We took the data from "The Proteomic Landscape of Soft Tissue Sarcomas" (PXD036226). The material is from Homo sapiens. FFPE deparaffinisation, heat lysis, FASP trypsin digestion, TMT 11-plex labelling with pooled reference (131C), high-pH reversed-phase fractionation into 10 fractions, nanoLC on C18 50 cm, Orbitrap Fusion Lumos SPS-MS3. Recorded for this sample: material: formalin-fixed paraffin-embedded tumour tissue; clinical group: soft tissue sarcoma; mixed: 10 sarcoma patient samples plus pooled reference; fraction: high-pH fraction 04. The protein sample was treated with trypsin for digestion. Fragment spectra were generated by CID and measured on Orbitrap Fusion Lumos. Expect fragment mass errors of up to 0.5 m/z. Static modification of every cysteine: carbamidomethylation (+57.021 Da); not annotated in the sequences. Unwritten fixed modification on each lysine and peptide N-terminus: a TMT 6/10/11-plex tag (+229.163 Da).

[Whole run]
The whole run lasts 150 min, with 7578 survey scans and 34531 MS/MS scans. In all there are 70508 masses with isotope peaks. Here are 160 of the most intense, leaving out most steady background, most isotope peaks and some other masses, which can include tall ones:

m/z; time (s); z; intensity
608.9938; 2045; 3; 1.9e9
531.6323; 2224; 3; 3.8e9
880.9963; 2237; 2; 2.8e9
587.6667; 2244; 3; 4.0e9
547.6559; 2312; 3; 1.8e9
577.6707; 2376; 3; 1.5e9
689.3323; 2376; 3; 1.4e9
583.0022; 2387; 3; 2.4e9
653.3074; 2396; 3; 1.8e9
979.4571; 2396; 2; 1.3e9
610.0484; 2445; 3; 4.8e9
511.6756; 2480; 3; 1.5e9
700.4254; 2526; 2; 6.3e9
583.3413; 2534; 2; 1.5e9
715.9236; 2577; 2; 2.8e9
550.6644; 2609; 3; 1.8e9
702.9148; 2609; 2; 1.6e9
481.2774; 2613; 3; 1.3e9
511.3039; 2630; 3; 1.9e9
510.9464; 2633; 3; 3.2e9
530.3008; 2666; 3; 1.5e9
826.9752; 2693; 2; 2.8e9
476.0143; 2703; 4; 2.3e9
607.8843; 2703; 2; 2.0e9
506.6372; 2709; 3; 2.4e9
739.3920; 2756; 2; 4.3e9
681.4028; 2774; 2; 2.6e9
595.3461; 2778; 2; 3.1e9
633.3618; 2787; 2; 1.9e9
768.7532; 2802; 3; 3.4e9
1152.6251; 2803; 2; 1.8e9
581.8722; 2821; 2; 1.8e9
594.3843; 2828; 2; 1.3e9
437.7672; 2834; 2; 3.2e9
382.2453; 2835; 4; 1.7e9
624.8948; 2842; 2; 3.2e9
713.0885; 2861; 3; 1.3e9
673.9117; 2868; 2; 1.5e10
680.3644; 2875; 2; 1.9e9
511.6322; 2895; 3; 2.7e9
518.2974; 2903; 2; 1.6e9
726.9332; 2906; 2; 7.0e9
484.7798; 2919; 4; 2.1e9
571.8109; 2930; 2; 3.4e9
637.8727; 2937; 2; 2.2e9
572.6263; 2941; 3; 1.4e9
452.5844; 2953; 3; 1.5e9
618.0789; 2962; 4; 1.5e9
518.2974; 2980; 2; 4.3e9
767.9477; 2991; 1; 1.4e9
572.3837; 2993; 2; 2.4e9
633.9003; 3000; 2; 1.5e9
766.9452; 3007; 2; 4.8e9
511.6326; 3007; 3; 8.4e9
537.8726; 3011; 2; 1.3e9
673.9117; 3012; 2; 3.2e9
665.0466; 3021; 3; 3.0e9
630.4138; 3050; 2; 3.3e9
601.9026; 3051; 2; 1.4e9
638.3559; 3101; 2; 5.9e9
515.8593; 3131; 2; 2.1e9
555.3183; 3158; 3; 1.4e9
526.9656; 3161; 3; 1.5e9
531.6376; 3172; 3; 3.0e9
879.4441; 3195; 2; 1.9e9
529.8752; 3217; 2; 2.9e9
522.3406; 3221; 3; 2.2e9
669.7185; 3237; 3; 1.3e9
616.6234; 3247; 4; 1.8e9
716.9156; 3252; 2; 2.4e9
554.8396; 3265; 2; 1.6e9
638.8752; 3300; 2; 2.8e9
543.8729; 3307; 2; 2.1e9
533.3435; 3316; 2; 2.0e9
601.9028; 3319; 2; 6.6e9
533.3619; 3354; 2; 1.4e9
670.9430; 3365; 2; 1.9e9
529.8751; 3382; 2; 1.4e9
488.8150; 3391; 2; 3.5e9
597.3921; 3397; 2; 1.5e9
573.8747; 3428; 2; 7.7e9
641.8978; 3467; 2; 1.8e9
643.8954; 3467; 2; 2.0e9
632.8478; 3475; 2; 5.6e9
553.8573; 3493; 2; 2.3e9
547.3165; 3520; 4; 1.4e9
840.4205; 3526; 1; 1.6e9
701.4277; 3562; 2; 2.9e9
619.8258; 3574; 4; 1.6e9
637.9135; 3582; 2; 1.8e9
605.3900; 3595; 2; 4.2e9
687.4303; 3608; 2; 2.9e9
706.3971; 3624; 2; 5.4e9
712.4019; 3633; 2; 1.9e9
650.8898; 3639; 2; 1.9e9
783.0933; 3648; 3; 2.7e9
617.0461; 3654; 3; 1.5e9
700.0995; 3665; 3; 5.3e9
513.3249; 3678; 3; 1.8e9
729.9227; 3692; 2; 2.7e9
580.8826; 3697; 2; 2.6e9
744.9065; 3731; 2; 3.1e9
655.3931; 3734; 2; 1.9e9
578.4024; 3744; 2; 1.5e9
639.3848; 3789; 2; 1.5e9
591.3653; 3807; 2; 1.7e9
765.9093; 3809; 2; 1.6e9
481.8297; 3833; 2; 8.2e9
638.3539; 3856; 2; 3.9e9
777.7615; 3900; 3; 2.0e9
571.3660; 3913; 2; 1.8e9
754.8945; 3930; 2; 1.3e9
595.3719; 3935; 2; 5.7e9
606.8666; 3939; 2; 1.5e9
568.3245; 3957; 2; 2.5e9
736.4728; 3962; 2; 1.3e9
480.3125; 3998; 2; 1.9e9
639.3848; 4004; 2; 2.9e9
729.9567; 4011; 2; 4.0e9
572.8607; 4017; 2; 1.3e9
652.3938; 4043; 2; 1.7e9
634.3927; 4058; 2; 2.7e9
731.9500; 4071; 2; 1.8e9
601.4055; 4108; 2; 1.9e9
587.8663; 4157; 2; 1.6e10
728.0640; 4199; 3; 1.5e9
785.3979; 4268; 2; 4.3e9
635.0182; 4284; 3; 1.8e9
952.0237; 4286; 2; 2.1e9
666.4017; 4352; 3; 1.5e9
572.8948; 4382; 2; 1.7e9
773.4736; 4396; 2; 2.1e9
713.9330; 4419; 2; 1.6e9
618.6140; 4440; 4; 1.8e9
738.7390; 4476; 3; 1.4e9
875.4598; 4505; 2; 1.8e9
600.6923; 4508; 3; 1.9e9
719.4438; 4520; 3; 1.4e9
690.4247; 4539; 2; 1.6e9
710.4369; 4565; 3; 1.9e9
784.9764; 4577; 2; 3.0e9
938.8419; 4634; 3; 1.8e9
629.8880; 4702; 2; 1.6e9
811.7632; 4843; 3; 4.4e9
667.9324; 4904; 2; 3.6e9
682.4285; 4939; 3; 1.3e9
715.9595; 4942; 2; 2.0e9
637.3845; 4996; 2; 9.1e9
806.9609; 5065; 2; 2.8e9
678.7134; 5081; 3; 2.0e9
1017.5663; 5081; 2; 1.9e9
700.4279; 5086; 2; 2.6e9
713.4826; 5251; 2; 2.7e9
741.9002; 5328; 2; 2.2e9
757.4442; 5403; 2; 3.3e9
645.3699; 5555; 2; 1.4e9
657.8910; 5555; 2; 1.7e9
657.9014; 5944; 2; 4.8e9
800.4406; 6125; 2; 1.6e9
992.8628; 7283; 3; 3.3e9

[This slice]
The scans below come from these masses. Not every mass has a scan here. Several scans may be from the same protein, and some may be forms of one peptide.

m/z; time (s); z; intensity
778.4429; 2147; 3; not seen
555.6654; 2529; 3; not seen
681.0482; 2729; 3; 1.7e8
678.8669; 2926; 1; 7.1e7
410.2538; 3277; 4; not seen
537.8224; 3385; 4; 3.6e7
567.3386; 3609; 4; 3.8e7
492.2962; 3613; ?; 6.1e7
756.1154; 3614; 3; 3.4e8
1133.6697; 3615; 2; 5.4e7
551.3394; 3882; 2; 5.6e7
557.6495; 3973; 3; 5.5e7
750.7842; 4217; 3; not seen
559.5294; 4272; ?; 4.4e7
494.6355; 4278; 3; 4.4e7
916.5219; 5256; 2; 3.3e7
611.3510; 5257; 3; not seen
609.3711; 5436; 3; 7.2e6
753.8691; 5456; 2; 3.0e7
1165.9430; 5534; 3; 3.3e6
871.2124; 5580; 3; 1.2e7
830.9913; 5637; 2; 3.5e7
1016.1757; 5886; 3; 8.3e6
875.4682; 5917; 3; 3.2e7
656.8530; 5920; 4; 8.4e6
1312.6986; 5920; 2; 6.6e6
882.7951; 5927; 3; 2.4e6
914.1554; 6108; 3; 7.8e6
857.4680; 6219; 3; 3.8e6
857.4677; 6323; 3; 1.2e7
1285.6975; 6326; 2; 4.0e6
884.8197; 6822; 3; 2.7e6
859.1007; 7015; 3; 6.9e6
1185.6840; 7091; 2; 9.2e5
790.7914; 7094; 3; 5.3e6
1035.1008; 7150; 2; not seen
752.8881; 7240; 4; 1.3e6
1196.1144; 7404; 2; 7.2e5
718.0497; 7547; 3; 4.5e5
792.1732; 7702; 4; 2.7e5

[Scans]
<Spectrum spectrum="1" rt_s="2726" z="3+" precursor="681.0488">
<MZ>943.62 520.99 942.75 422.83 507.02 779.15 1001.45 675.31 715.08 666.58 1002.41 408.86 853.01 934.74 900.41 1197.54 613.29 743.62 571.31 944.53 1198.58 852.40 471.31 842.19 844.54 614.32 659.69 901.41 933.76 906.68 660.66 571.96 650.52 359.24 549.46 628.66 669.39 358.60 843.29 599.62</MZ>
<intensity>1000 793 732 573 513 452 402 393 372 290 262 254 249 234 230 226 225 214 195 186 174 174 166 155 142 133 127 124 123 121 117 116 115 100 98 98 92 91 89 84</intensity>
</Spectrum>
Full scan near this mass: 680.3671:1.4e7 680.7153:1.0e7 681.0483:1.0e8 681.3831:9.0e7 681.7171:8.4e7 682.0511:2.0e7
Candidate sequences:
1. EKQPVTGTEGAFYR (0.99)
Annotation:
613.29	y5
900.41	y8
1001.45	y9
1197.54	y11
842.19	y13++
359.24	b1
844.54	b3
471.31	b4++
520.99	b5++
571.31	b6++
650.52	b8++
715.08	b9++
743.62	b10++
779.15	b11++
852.40	b12++
599.62	y11++ or b7++
675.31	precursor-H2O+++
901.41	y8 isotope
1002.41	y9 isotope
1198.58	y11 isotope

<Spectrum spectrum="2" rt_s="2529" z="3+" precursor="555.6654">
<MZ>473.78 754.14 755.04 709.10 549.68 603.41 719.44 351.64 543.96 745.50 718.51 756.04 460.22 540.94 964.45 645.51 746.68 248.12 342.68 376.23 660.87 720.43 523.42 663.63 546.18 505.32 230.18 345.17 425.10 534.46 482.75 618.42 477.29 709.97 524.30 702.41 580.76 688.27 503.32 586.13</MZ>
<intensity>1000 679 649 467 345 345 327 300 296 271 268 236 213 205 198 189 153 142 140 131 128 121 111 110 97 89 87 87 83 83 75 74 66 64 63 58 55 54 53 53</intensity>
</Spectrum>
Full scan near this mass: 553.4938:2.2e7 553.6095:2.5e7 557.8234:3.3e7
Candidate sequences: unassigned

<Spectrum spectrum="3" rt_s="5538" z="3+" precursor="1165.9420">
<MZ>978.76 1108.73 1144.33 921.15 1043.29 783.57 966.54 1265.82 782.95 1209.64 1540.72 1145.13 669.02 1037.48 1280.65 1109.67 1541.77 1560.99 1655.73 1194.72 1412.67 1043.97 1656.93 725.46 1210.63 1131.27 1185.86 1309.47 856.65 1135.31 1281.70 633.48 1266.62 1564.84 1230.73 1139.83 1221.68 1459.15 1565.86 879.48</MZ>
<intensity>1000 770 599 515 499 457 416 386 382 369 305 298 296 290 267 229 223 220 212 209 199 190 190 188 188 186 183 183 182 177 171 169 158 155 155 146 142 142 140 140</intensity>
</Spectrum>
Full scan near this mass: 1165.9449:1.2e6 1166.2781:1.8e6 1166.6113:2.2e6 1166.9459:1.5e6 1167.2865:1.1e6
Candidate sequences:
1. EKLCYVALDFEQ[Deamidated]EMATAASSSSLEK (0.75)
Annotation:
879.48	y6
966.54	y7
1037.48	y8
1209.64	y10
1280.65	y11
1540.72	y13
978.76	b12++
1043.29	b13++
1144.33	b15++
1194.72	b16++
1265.82	b18++
1309.47	b19++
1108.73	b14++ or y9
1560.99	b24++ or y24-NH3++
1210.63	y10 isotope
1281.70	y11 isotope
1541.77	y13 isotope

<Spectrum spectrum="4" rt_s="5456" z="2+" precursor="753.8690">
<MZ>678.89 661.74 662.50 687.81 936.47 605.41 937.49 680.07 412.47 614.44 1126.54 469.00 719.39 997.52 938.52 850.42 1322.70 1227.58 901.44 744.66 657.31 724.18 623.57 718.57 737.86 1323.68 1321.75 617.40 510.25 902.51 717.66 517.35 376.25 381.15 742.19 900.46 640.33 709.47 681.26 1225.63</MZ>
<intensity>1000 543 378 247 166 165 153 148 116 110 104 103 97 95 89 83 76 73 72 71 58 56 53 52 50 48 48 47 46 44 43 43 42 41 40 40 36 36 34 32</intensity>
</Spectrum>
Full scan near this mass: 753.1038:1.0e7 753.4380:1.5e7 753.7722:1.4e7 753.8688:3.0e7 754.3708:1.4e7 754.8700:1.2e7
Candidate sequences:
1. M[Oxidation]TQIMFETFN (0.90)
Annotation:
381.15	y3
510.25	y4
657.31	y5
901.44	y7
719.39	b4
850.42	b5
997.52	b6
1126.54	b7
1227.58	b8
640.33	y5-NH3
902.51	y7 isotope

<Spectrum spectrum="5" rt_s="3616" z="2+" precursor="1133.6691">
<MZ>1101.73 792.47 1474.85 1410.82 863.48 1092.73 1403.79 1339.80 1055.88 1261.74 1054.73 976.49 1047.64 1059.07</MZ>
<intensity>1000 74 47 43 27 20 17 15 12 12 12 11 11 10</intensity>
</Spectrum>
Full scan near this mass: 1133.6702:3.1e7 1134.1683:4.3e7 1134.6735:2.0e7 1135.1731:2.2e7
Candidate sequences:
1. M[Oxidation]QKE[Methyl]ITALAPSTMK (0.40)
Annotation:
792.47	y5
863.48	y6
1403.79	b8
1474.85	b9
1101.73	b5-NH3

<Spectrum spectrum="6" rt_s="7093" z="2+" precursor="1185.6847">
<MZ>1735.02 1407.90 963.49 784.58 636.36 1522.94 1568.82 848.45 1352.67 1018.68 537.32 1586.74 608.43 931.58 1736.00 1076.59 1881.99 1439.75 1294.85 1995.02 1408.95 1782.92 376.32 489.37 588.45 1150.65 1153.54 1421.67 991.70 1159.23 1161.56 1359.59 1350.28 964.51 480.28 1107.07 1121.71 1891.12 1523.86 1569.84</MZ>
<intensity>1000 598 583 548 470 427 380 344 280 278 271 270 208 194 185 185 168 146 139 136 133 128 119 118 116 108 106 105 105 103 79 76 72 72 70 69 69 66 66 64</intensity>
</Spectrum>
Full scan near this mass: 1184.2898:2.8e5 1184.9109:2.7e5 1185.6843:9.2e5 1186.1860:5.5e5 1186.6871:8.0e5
Candidate sequences:
1. SYGVPDDLLYSFPVVIK (0.99)
Annotation:
376.32	y1
489.37	y2
588.45	y3
784.58	y5
931.58	y6
1018.68	y7
1294.85	y9
1407.90	y10
1522.94	y11
1735.02	y13
1891.12	y15
480.28	b2
537.32	b3
636.36	b4
848.45	b6
963.49	b7
1076.59	b8
1352.67	b10
1439.75	b11
1586.74	b12
1782.92	b14
1881.99	b15
1995.02	b16
1421.67	b11-H2O
1568.82	b12-H2O
608.43	a4
1161.56	a9
964.51	b7 isotope
1408.95	y10 isotope
1523.86	y11 isotope
1569.84	b12-H2O isotope
1736.00	y13 isotope

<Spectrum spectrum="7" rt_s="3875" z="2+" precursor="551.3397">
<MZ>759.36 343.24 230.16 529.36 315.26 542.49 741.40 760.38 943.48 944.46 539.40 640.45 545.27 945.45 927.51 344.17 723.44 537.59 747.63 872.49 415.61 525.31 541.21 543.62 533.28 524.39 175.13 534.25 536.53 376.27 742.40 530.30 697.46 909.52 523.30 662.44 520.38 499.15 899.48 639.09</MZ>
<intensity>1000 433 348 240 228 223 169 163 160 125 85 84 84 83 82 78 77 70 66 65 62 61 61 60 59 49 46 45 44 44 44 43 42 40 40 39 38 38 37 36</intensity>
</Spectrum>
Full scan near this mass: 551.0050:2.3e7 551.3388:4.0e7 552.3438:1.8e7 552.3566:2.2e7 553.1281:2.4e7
Candidate sequences:
1. IPVTTWR (0.85)
2. LPVTTWR (0.10)
The I/L forms fit the peaks equally well.
Annotation (best match):
175.13	y1
662.44	y5
759.36	y6
343.24	b1
539.40	b3
640.45	b4
741.40	b5
927.51	b6
545.27	y4-H2O
723.44	b5-H2O
909.52	b6-H2O
315.26	a1
542.49	precursor-H2O++
760.38	y6 isotope

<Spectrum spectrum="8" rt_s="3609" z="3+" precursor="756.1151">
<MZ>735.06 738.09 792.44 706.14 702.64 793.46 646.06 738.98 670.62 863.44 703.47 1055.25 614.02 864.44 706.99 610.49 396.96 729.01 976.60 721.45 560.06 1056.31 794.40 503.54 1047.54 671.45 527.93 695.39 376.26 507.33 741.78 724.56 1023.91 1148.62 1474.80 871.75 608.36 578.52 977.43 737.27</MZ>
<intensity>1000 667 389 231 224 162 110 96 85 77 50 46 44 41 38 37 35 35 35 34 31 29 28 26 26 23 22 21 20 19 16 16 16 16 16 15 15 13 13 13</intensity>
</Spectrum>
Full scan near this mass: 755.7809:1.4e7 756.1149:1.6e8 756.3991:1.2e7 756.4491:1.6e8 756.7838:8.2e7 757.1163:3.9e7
Candidate sequences:
1. M[Oxidation]QKE[Methyl]ITALAPSTMK (0.75)
Annotation:
376.26	y1
507.33	y2
608.36	y3
695.39	y4
792.44	y5
396.96	y5++
863.44	y6
976.60	y7
1047.54	y8
1148.62	y9
503.54	b4++
560.06	b5++
610.49	b6++
646.06	b7++
702.64	b8++
1474.80	b9
738.09	b9++
729.01	b9-H2O++
793.46	y5 isotope
864.44	y6 isotope
977.43	y7 isotope

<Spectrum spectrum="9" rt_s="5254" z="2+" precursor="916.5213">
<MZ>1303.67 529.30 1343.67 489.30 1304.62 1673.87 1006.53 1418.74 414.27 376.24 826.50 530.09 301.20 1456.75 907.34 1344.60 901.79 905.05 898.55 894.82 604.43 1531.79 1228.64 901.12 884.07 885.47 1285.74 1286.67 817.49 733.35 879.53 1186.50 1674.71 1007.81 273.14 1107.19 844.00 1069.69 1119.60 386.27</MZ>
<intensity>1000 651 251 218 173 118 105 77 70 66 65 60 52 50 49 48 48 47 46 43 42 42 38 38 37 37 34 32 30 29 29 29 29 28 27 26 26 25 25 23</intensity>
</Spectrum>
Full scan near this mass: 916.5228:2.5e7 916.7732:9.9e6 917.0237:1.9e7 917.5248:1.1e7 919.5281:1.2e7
Candidate sequences:
1. AIDPSISWEDIK (0.99)
Annotation:
376.24	y1
489.30	y2
604.43	y3
733.35	y4
1006.53	y6
1119.60	y7
1303.67	y9
1418.74	y10
1531.79	y11
301.20	b1
414.27	b2
529.30	b3
826.50	b6
1228.64	b9
1343.67	b10
1456.75	b11
1285.74	y9-H2O
273.14	a1
386.27	a2
885.47	a7
1304.62	y9 isotope
1344.60	b10 isotope

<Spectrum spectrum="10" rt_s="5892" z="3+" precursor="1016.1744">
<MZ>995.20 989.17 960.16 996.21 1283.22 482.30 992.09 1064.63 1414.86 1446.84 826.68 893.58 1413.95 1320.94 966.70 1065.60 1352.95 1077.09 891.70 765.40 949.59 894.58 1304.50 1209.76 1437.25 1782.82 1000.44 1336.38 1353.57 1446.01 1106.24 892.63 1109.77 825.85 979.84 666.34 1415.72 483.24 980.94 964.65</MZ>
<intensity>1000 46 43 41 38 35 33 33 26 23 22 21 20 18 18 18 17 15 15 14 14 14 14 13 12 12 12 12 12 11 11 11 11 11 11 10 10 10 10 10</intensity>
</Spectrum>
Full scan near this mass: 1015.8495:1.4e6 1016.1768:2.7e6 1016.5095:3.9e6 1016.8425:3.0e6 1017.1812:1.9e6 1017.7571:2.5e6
Candidate sequences:
1. LCYVALDFEQEM[Oxidation]ATAASSSSLEK with a sodium ion in place of a proton (+21.982 Da) (unlocalised) (0.40)
Annotation:
992.09	y16++
1064.63	b7
1065.60	b7 isotope

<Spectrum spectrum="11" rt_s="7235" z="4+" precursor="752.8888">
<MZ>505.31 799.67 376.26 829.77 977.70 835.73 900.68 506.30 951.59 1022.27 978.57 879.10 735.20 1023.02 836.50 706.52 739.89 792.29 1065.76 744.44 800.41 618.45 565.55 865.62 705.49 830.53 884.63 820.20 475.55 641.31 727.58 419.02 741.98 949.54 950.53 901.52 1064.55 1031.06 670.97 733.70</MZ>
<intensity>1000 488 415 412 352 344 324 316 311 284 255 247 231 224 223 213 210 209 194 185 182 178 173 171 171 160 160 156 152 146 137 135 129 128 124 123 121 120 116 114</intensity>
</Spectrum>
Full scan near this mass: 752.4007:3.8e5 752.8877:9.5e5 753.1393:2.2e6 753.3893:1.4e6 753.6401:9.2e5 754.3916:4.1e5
Candidate sequences:
1. LCYVALDFEQEMATAASSSSLEK (0.99)
Annotation:
376.26	y1
505.31	y2
618.45	y3
705.49	y4
641.31	y11++
706.52	y12++
949.54	b6
1064.55	b7
799.67	b11++
900.68	b13++
1022.27	b16++
1065.76	b17++
977.70	b15-H2O++
506.30	y2 isotope

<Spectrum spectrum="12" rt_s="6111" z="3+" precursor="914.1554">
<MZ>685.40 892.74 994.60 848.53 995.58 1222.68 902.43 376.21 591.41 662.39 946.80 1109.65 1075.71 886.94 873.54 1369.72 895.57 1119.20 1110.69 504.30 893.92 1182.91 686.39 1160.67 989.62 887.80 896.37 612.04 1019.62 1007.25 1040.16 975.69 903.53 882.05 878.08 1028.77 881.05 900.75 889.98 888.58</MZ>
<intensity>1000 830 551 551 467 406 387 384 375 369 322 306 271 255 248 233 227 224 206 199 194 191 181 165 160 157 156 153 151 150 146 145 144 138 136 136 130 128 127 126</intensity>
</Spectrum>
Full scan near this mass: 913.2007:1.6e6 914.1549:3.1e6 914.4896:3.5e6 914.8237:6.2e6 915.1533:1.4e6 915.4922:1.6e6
Candidate sequences:
1. VEQVPIVDIM[Oxidation]FNDFGEASQK (0.99)
Annotation:
376.21	y1
504.30	y2
591.41	y3
662.39	y4
848.53	y6
995.58	y7
1028.77	y16++
895.57	b6
994.60	b7
1109.65	b8
1222.68	b9
612.04	b9++
1369.72	b10
873.54	b13++
946.80	b14++
975.69	b15++
1040.16	b16++
1075.71	b17++
1119.20	b18++
1182.91	b19++
1019.62	y16-H2O++
685.40	b4 or b10++
1110.69	b8 isotope

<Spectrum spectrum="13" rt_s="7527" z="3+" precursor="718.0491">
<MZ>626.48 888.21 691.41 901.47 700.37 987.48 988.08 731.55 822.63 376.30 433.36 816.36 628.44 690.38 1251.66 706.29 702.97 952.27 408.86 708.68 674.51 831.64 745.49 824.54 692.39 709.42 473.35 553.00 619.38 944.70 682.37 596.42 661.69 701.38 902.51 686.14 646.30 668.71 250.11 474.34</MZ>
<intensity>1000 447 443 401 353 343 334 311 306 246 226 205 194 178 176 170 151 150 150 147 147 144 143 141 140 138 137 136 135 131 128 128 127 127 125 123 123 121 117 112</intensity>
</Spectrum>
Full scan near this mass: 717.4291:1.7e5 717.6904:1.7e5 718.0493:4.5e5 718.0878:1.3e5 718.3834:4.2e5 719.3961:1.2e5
Candidate sequences:
1. GPVYVACQFPISLLQAC (0.90)
Annotation:
250.11	y2
691.41	y6
901.47	y8
646.30	b4
745.49	b5
816.36	b6
408.86	b6++
553.00	b8++
1251.66	b9
626.48	b9++
731.55	b11++
831.64	b13++
888.21	b14++
952.27	b15++
987.48	b16++
628.44	b4-H2O
822.63	b13-H2O++
692.39	y6 isotope
902.51	y8 isotope

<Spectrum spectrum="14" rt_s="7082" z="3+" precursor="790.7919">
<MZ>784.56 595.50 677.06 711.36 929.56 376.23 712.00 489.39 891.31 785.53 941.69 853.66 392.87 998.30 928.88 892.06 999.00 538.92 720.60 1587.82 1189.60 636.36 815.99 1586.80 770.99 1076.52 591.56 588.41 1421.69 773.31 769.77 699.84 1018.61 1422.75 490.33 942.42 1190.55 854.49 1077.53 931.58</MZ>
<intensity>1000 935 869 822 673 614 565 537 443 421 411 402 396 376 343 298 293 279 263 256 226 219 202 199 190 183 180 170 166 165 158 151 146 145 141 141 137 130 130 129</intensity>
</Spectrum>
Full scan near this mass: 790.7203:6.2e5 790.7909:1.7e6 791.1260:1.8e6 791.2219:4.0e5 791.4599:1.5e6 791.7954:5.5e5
The same neutral mass as scan 6, in a different charge state and at about the same time. The peaks in common include scan 6's b8, b12, y1, y2, y3, y5, y6 and y7.
Candidate sequences:
1. SYGVPDDLLYSFPVVIK (0.99)
Annotation:
376.23	y1
489.39	y2
588.41	y3
784.56	y5
392.87	y5++
931.58	y6
1018.61	y7
591.56	y8++
636.36	b4
1076.52	b8
538.92	b8++
1189.60	b9
595.50	b9++
677.06	b10++
720.60	b11++
1586.80	b12
941.69	b15++
998.30	b16++
1421.69	b11-H2O
711.36	b11-H2O++
490.33	y2 isotope
785.53	y5 isotope
1077.53	b8 isotope
1190.55	b9 isotope
1422.75	b11-H2O isotope

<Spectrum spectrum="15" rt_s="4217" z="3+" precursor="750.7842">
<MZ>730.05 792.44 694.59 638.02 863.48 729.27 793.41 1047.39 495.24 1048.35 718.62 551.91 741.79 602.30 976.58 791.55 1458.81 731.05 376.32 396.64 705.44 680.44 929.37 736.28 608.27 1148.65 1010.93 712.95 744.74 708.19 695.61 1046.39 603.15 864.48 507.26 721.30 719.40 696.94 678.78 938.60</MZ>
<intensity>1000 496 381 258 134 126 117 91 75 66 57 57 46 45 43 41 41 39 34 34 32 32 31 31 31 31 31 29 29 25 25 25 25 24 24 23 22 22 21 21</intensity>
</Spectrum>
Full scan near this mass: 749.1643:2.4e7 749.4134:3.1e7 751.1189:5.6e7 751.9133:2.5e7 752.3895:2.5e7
Candidate sequences:
1. MQKE[Methyl]ITALAPSTMK (0.75)
Annotation:
376.32	y1
507.26	y2
608.27	y3
792.44	y5
863.48	y6
976.58	y7
1047.39	y8
1148.65	y9
495.24	b4++
551.91	b5++
602.30	b6++
638.02	b7++
694.59	b8++
1458.81	b9
730.05	b9++
793.41	y5 isotope
864.48	y6 isotope
1048.35	y8 isotope

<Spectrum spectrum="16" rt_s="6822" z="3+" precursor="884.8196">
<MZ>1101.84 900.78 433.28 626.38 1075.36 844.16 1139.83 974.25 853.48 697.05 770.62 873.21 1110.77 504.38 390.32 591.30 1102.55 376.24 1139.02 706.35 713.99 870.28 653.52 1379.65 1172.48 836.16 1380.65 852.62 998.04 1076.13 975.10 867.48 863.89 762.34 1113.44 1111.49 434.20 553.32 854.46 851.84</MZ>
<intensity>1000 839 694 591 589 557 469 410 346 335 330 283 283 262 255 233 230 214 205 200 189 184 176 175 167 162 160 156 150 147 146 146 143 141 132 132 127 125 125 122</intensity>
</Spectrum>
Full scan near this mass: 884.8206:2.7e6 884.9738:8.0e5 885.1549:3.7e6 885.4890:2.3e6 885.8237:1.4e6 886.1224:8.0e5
Candidate sequences:
1. TVPVPDTGDSVELFIFDSAGK (0.90)
Annotation:
376.24	y1
433.28	y2
504.38	y3
591.30	y4
706.35	y5
853.48	y6
626.38	b4
1111.49	b9
713.99	b12++
770.62	b13++
844.16	b14++
900.78	b15++
974.25	b16++
1075.36	b18++
1110.77	b19++
1139.02	b20++
1101.84	b19-H2O++
434.20	y2 isotope
854.46	y6 isotope

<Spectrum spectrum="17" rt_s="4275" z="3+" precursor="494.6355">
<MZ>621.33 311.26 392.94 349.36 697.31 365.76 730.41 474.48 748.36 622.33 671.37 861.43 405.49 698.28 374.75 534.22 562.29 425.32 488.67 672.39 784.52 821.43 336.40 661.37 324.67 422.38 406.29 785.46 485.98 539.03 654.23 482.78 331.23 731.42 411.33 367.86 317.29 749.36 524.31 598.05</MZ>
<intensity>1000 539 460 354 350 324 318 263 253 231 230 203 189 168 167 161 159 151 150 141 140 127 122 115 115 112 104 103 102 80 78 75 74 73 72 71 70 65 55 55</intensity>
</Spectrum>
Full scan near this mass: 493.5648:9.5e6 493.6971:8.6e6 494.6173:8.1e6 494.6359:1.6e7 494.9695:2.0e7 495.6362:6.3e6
Candidate sequences:
1. FQGVSLPVHLR (0.99)
Annotation:
425.32	y3
524.31	y4
621.33	y5
311.26	y5++
367.86	y6++
821.43	y7
411.33	y7++
562.29	b3
661.37	b4
331.23	b4++
748.36	b5
374.75	b5++
861.43	b6
598.05	b9++
654.23	b10++
730.41	b5-H2O
365.76	b5-H2O++
422.38	b6-H2O++
534.22	a3
488.67	precursor-H2O+++
622.33	y5 isotope
731.42	b5-H2O isotope
749.36	b5 isotope

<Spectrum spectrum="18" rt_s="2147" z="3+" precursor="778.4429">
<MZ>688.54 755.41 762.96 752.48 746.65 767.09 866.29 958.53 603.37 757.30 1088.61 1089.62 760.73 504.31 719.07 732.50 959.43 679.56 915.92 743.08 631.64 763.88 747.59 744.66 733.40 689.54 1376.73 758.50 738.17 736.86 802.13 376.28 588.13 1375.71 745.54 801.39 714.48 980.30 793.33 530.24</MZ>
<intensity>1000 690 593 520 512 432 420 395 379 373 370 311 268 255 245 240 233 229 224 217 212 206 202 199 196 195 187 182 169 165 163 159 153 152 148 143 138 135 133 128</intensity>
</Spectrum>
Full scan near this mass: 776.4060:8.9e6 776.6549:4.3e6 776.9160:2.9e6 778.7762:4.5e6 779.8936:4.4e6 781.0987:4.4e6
Candidate sequences:
1. SKAPASSSSNPEEVQK (0.99)
Annotation:
376.28	y1
504.31	y2
603.37	y3
732.50	y4
958.53	y6
746.65	y12++
588.13	b8++
631.64	b9++
1375.71	b10
688.54	b10++
736.86	b11++
801.39	b12++
866.29	b13++
915.92	b14++
714.48	y4-H2O
679.56	b10-H2O++
959.43	y6 isotope

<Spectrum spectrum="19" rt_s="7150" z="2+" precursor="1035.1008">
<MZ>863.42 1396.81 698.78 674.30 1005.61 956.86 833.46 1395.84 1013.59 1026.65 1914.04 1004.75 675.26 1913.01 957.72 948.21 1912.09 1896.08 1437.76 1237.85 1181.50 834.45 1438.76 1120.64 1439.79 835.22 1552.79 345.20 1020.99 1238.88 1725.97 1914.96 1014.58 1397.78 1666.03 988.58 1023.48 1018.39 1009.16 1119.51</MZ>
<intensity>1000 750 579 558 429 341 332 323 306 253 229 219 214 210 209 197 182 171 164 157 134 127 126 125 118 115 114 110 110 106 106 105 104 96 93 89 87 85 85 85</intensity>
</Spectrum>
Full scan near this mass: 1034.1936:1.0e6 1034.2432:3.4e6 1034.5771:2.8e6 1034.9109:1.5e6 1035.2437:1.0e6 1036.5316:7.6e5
Candidate sequences:
1. DLTDYLMKILTER (0.99)
Annotation:
988.58	y6
1119.51	y7
1395.84	y9
698.78	y9++
863.42	y12++
345.20	b1
674.30	b4
833.46	b10++
948.21	b12++
675.26	b4 isotope

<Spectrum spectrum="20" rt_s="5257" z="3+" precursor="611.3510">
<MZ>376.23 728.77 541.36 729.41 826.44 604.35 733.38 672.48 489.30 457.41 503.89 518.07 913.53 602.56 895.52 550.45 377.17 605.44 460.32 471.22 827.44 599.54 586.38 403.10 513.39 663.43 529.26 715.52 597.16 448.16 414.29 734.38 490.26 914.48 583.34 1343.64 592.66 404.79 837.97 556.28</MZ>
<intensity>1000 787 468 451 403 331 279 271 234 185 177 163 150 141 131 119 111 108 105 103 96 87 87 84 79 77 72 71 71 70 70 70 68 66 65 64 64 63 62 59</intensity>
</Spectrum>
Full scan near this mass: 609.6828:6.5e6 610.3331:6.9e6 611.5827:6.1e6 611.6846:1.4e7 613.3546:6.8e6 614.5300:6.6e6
Same neutral mass as scan 9, in a different charge state and at about the same time. The peaks in common include scan 9's b2, b3, b6, b10, y1, y2, y3 and y4.
Candidate sequences:
1. AIDPSISWEDIK (0.99)
Annotation:
376.23	y1
489.30	y2
604.35	y3
733.38	y4
460.32	y5++
503.89	y6++
414.29	b2
529.26	b3
826.44	b6
913.53	b7
457.41	b7++
550.45	b8++
1343.64	b10
672.48	b10++
728.77	b11++
471.22	y2-H2O
586.38	y3-H2O
715.52	y4-H2O
404.79	b6-H2O++
895.52	b7-H2O
448.16	b7-H2O++
541.36	b8-H2O++
663.43	b10-H2O++
377.17	y1 isotope
490.26	y2 isotope
605.44	y3 isotope
734.38	y4 isotope
827.44	b6 isotope
914.48	b7 isotope

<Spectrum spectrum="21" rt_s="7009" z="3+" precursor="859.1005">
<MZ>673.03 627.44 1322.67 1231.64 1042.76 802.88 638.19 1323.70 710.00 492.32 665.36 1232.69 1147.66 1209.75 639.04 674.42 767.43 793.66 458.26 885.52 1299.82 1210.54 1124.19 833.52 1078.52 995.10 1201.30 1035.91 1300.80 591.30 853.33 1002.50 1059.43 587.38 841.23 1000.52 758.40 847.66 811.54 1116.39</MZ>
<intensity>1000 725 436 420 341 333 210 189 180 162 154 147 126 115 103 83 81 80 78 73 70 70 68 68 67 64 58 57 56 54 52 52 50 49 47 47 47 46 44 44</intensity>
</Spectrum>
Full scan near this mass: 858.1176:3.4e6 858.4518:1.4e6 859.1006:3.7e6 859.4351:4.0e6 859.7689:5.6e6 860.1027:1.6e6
Candidate sequences:
1. VEESTQVGGDPFPAVFGDFLGR with a sodium ion in place of a proton (+21.982 Da) (unlocalised) (0.90)
Annotation:
492.32	y4
811.54	y7
1078.52	y10
1322.67	y12
995.10	y19++
1124.19	y21++
458.26	b2
587.38	b3
674.42	b4
1002.50	b7
627.44	b10++
833.52	b14++
1042.76	b18++
1201.30	b21++
885.52	b6-H2O
1323.70	y12 isotope

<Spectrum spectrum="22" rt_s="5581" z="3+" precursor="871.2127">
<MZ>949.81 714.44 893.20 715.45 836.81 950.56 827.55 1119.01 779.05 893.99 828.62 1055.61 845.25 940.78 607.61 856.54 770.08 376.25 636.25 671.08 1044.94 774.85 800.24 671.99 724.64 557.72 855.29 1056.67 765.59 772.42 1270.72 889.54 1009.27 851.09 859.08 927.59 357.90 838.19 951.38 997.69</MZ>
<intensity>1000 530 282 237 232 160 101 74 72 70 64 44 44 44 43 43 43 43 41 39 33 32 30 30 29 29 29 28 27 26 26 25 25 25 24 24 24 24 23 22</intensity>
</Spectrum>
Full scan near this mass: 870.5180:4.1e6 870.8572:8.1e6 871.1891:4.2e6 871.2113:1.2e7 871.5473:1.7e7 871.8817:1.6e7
Candidate sequences:
1. DKVTLVVGASQDIIPQLK (0.99)
Annotation:
376.25	y1
714.44	y4
357.90	y4++
827.55	y5
1055.61	y7
779.05	b11++
836.81	b12++
893.20	b13++
949.81	b14++
997.69	b5-H2O
770.08	b11-H2O++
715.45	y4 isotope
828.62	y5 isotope
1056.67	y7 isotope

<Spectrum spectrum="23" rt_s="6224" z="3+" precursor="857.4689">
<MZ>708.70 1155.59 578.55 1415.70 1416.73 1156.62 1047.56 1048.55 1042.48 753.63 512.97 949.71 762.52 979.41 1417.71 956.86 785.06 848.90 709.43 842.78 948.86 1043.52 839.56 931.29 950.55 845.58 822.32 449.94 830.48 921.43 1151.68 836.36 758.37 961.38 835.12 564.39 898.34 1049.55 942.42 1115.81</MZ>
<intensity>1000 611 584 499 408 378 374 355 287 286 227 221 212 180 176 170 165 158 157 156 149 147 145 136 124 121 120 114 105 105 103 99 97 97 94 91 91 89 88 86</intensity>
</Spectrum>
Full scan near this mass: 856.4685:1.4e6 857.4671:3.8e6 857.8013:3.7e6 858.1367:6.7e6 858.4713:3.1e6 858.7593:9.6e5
Candidate sequences:
1. ASGPGLN[Deamidated]ASGIPASLPVEFTIDAR (0.50)
Annotation:
1047.56	y9
1415.70	y13
708.70	y13++
898.34	b8
449.94	b8++
1042.48	b10
1155.59	b11
578.55	b11++
762.52	b15++
753.63	b15-H2O++
1043.52	b10 isotope
1156.62	b11 isotope
1416.73	y13 isotope

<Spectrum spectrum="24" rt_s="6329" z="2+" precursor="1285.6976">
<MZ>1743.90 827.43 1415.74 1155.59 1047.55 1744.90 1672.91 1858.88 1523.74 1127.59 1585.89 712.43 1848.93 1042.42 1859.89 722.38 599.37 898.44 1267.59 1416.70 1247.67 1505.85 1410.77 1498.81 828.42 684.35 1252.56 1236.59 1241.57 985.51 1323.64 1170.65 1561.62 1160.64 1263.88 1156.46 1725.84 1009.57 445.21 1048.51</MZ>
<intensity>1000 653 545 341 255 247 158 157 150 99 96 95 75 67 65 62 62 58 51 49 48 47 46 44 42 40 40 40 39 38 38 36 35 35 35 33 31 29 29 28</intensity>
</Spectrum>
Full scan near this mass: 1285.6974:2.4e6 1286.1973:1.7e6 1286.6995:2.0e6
Candidate sequences:
1. ASGPGLN[Deamidated]ASGIPASLPVEFTIDAR (0.99)
Annotation:
722.38	y6
1047.55	y9
1160.64	y10
1247.67	y11
1415.74	y13
1585.89	y15
1672.91	y16
1743.90	y17
1858.88	y18
445.21	b3
599.37	b5
712.43	b6
827.43	b7
898.44	b8
985.51	b9
1042.42	b10
1155.59	b11
1252.56	b12
1323.64	b13
1410.77	b14
1523.74	b15
1848.93	b18
1725.84	y17-H2O
1505.85	b15-H2O
684.35	a6
1127.59	a11
828.42	b7 isotope
1048.51	y9 isotope
1156.46	b11 isotope
1416.70	y13 isotope
1744.90	y17 isotope
1859.89	y18 isotope

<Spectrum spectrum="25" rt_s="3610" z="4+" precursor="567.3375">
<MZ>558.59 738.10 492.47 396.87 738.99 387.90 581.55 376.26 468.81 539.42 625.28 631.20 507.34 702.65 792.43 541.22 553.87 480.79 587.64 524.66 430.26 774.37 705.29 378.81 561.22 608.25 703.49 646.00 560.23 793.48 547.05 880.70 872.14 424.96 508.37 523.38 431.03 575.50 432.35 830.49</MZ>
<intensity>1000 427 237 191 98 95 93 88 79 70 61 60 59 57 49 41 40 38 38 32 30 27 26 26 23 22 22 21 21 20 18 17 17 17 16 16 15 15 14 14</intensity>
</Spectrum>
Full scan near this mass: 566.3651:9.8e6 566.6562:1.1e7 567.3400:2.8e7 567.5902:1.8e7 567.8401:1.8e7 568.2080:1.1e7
Candidate sequences:
1. M[Oxidation]QKE[Methyl]ITALAPSTMK (0.80)
Annotation:
376.26	y1
507.34	y2
608.25	y3
792.43	y5
396.87	y5++
646.00	b7++
738.10	b9++
774.37	y5-H2O
508.37	y2 isotope
793.48	y5 isotope

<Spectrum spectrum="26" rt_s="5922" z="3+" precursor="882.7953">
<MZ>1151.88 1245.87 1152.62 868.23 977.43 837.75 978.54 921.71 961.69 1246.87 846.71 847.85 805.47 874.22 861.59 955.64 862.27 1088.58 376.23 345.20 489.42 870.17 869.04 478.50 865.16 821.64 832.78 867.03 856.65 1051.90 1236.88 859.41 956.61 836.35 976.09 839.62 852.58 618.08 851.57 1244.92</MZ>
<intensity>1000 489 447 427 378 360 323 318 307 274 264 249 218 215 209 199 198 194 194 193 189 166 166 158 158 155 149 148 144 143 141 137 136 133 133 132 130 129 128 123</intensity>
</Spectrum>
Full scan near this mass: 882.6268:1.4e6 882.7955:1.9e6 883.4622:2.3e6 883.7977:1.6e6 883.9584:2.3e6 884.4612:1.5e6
Candidate sequences: unassigned

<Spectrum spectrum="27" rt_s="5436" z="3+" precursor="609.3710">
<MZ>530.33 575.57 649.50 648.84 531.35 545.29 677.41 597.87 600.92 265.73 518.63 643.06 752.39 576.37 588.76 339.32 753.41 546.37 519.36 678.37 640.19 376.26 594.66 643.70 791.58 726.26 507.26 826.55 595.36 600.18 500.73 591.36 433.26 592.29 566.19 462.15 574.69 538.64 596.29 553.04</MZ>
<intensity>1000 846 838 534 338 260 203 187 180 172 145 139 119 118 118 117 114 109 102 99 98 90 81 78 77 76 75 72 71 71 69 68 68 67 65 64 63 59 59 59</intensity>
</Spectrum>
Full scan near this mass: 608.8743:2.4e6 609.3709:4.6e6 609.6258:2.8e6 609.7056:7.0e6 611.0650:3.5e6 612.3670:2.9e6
Candidate sequences:
1. DSLPPSPLLFPGK (0.99)
Annotation:
376.26	y1
433.26	y2
530.33	y3
265.73	y3++
677.41	y4
339.32	y4++
500.73	y7++
545.29	b3
826.55	b6
462.15	b7++
518.63	b8++
575.57	b9++
648.84	b10++
531.35	y3 isotope
546.37	b3 isotope
678.37	y4 isotope

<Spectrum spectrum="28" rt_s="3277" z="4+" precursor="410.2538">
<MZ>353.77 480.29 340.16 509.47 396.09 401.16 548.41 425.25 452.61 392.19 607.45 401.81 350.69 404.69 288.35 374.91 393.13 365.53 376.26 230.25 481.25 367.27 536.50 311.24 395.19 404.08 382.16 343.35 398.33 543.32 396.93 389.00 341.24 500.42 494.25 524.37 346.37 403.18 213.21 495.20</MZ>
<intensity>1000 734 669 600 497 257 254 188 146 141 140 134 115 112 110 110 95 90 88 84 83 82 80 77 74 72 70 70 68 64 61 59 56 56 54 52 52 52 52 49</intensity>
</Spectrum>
Candidate sequences: unknown

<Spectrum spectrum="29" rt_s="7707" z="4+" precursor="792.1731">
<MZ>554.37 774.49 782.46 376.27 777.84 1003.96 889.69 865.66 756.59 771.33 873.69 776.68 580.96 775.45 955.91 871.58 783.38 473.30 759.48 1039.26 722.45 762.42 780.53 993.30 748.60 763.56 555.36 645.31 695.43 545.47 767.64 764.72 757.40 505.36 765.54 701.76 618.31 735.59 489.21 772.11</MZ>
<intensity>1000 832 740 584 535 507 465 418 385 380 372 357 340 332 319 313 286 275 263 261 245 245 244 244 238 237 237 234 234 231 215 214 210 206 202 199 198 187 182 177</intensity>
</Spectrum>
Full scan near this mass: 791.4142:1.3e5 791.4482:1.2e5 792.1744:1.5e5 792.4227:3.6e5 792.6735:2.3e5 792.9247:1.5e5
Candidate sequences:
1. NPLPPIDLADIEDLSEDTLTEATLQGR (0.90)
Annotation:
473.30	y4
645.31	y6
774.49	y7
767.64	y14++
889.69	y16++
1003.96	y18++
554.37	b3
748.60	b5
873.69	b14++
545.47	y10++ or b8++
1039.26	y19++ or b17++
555.36	b3 isotope
775.45	y7 isotope

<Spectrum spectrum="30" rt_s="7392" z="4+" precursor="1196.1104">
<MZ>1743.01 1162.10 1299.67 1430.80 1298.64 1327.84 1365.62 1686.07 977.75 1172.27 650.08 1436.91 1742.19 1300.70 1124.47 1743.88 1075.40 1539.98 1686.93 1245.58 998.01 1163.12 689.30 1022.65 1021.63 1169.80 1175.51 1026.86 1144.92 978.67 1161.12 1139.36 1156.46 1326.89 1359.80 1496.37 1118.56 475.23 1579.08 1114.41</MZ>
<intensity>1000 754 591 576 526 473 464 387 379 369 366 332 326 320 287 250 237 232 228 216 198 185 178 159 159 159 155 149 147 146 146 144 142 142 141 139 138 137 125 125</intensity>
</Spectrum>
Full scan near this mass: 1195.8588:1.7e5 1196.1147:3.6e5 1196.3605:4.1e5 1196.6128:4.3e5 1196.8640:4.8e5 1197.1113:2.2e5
Candidate sequences:
1. LCYVALDFEQEMATAASSSSLEKSYELPDGQVITIGNER via the M+1 peak (0.55)
Annotation:
475.23	y4
689.30	y6
1298.64	y12
650.08	y12++
1139.36	y18++
1742.19	b27++

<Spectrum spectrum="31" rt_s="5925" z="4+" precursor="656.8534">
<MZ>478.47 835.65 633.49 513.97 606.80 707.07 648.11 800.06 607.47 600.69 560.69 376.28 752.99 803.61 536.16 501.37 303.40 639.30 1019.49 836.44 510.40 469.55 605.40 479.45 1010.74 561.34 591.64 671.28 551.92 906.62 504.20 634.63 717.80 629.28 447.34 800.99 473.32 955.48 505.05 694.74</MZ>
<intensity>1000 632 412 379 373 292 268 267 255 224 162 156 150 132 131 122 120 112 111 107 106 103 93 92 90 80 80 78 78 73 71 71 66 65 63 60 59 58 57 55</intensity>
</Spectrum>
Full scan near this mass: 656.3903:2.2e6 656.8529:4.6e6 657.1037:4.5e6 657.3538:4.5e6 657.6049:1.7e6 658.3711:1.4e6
Candidate sequences:
1. DPTFDTITYEWAPPGVTQK (0.99)
Annotation:
376.28	y1
504.20	y2
605.40	y3
303.40	y3++
955.48	y7
478.47	y7++
513.97	y8++
606.80	y9++
671.28	y10++
752.99	y11++
803.61	y12++
906.62	b6
1019.49	b7
510.40	b7++
707.07	b10++
800.06	b11++
835.65	b12++
1010.74	b16++
633.49	b9-H2O++

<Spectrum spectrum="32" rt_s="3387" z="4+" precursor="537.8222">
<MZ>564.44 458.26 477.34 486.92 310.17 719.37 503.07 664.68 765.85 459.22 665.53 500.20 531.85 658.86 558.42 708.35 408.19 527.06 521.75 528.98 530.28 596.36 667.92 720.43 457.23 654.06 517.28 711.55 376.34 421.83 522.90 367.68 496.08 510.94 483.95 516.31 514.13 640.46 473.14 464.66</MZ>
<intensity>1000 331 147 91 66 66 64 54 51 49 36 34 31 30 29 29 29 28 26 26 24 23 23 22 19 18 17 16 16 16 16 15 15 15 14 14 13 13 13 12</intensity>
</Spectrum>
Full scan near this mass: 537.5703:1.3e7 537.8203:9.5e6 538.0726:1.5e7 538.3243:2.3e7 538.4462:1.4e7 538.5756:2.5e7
Candidate sequences:
1. LDLRDDKDTIEK (0.99)
Annotation:
719.37	y4
596.36	y6++
564.44	y10+++
458.26	b2
477.34	b8+++
765.85	b9++
459.22	b2 isotope
720.43	y4 isotope

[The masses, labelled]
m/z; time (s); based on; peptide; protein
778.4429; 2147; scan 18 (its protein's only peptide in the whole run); SKAPASSSSNPEEVQK; SLC4A1AP (rests on one peptide)
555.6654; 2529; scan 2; unknown; -
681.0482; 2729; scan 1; EKQPVTGTEGAFYR; LMCD1
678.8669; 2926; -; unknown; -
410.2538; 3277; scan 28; unknown; -
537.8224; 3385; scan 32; LDLRDDKDTIEK; RAC1 (or a close relative)
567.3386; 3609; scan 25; M[Oxidation]QKE[Methyl]ITALAPSTMK (uncertain); ACTG1 (or a close relative), if the peptide is right
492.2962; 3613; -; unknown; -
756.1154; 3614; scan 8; M[Oxidation]QKE[Methyl]ITALAPSTMK (uncertain); ACTG1 (or a close relative), if the peptide is right
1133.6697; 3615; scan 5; M[Oxidation]QKE[Methyl]ITALAPSTMK (only a guess); ACTG1 (or a close relative), if the peptide is right
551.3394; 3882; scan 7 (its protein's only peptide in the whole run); IPVTTWR; FERMT1 (or a close relative) (rests on one peptide)
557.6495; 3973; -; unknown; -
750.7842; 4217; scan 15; MQKE[Methyl]ITALAPSTMK (uncertain); ACTG1 (or a close relative), if the peptide is right
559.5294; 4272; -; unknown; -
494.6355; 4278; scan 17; FQGVSLPVHLR; MRPL39
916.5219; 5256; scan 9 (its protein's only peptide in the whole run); AIDPSISWEDIK; HAO1 (rests on one peptide)
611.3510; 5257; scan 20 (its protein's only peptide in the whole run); AIDPSISWEDIK; HAO1 (rests on one peptide)
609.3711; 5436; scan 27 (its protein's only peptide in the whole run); DSLPPSPLLFPGK; NHLRC2 (rests on one peptide)
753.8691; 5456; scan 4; M[Oxidation]TQIMFETFN; ACTG1 (or a close relative)
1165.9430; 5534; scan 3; EKLCYVALDFEQ[Deamidated]EMATAASSSSLEK (uncertain); ACTG1 (or a close relative), if the peptide is right
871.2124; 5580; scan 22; DKVTLVVGASQDIIPQLK; COMT
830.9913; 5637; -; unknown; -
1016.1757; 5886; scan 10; LCYVALDFEQEM[Oxidation]ATAASSSSLEK plus a sodium ion in place of a proton (+21.982 Da), site not determined (only a guess); ACTG1 (or a close relative), if the peptide is right
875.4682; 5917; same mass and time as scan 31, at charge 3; DPTFDTITYEWAPPGVTQK; LMCD1
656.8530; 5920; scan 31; DPTFDTITYEWAPPGVTQK; LMCD1
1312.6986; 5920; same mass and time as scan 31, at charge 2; DPTFDTITYEWAPPGVTQK; LMCD1
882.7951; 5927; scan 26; unknown; -
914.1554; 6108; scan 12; VEQVPIVDIM[Oxidation]FNDFGEASQK; COL5A1
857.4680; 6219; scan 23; ASGPGLN[Deamidated]ASGIPASLPVEFTIDAR (uncertain); FLNC, if the peptide is right
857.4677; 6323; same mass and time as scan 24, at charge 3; ASGPGLN[Deamidated]ASGIPASLPVEFTIDAR; FLNC
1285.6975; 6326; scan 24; ASGPGLN[Deamidated]ASGIPASLPVEFTIDAR; FLNC
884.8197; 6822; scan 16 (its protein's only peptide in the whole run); TVPVPDTGDSVELFIFDSAGK; IFT27 (rests on one peptide)
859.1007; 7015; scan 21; VEESTQVGGDPFPAVFGDFLGR and a sodium ion in place of a proton (+21.982 Da), position not fixed by the fragments; FLNC
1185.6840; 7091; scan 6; SYGVPDDLLYSFPVVIK; MDH1
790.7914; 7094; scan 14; SYGVPDDLLYSFPVVIK; MDH1
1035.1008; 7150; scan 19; DLTDYLMKILTER; ACTG1 (or a close relative)
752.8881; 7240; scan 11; LCYVALDFEQEMATAASSSSLEK; ACTG1 (or a close relative)
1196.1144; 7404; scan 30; LCYVALDFEQEMATAASSSSLEKSYELPDGQVITIGNER via the M+1 peak (uncertain); ACTG1 (or a close relative), if the peptide is right
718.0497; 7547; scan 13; GPVYVACQFPISLLQAC; ATP1B3
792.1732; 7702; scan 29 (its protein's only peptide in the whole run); NPLPPIDLADIEDLSEDTLTEATLQGR; C9orf40 (rests on one peptide)

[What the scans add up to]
- Scans 1 and 31: 2 peptides of LIM and cysteine-rich domains protein 1 (LMCD1, Q9NZU5). These scans cover residues 110-128 and 140-153 of its 365 residues.
- Scans 4, 11 and 19: 3 peptides of Actin, cytoplasmic 2 (ACTG1, P63261). These scans cover residues 119-128, 184-196 and 216-238 of its 375 residues. Each could also come from a close relative. Scans 3, 5, 8, 10, 15, 25 and 30 may belong here too.
- Scans 21 and 24: 2 peptides of Filamin-C (FLNC, Q14315). These scans cover residues 1544-1567 and 2207-2228 of its 2725 residues. Scan 23 may belong here too.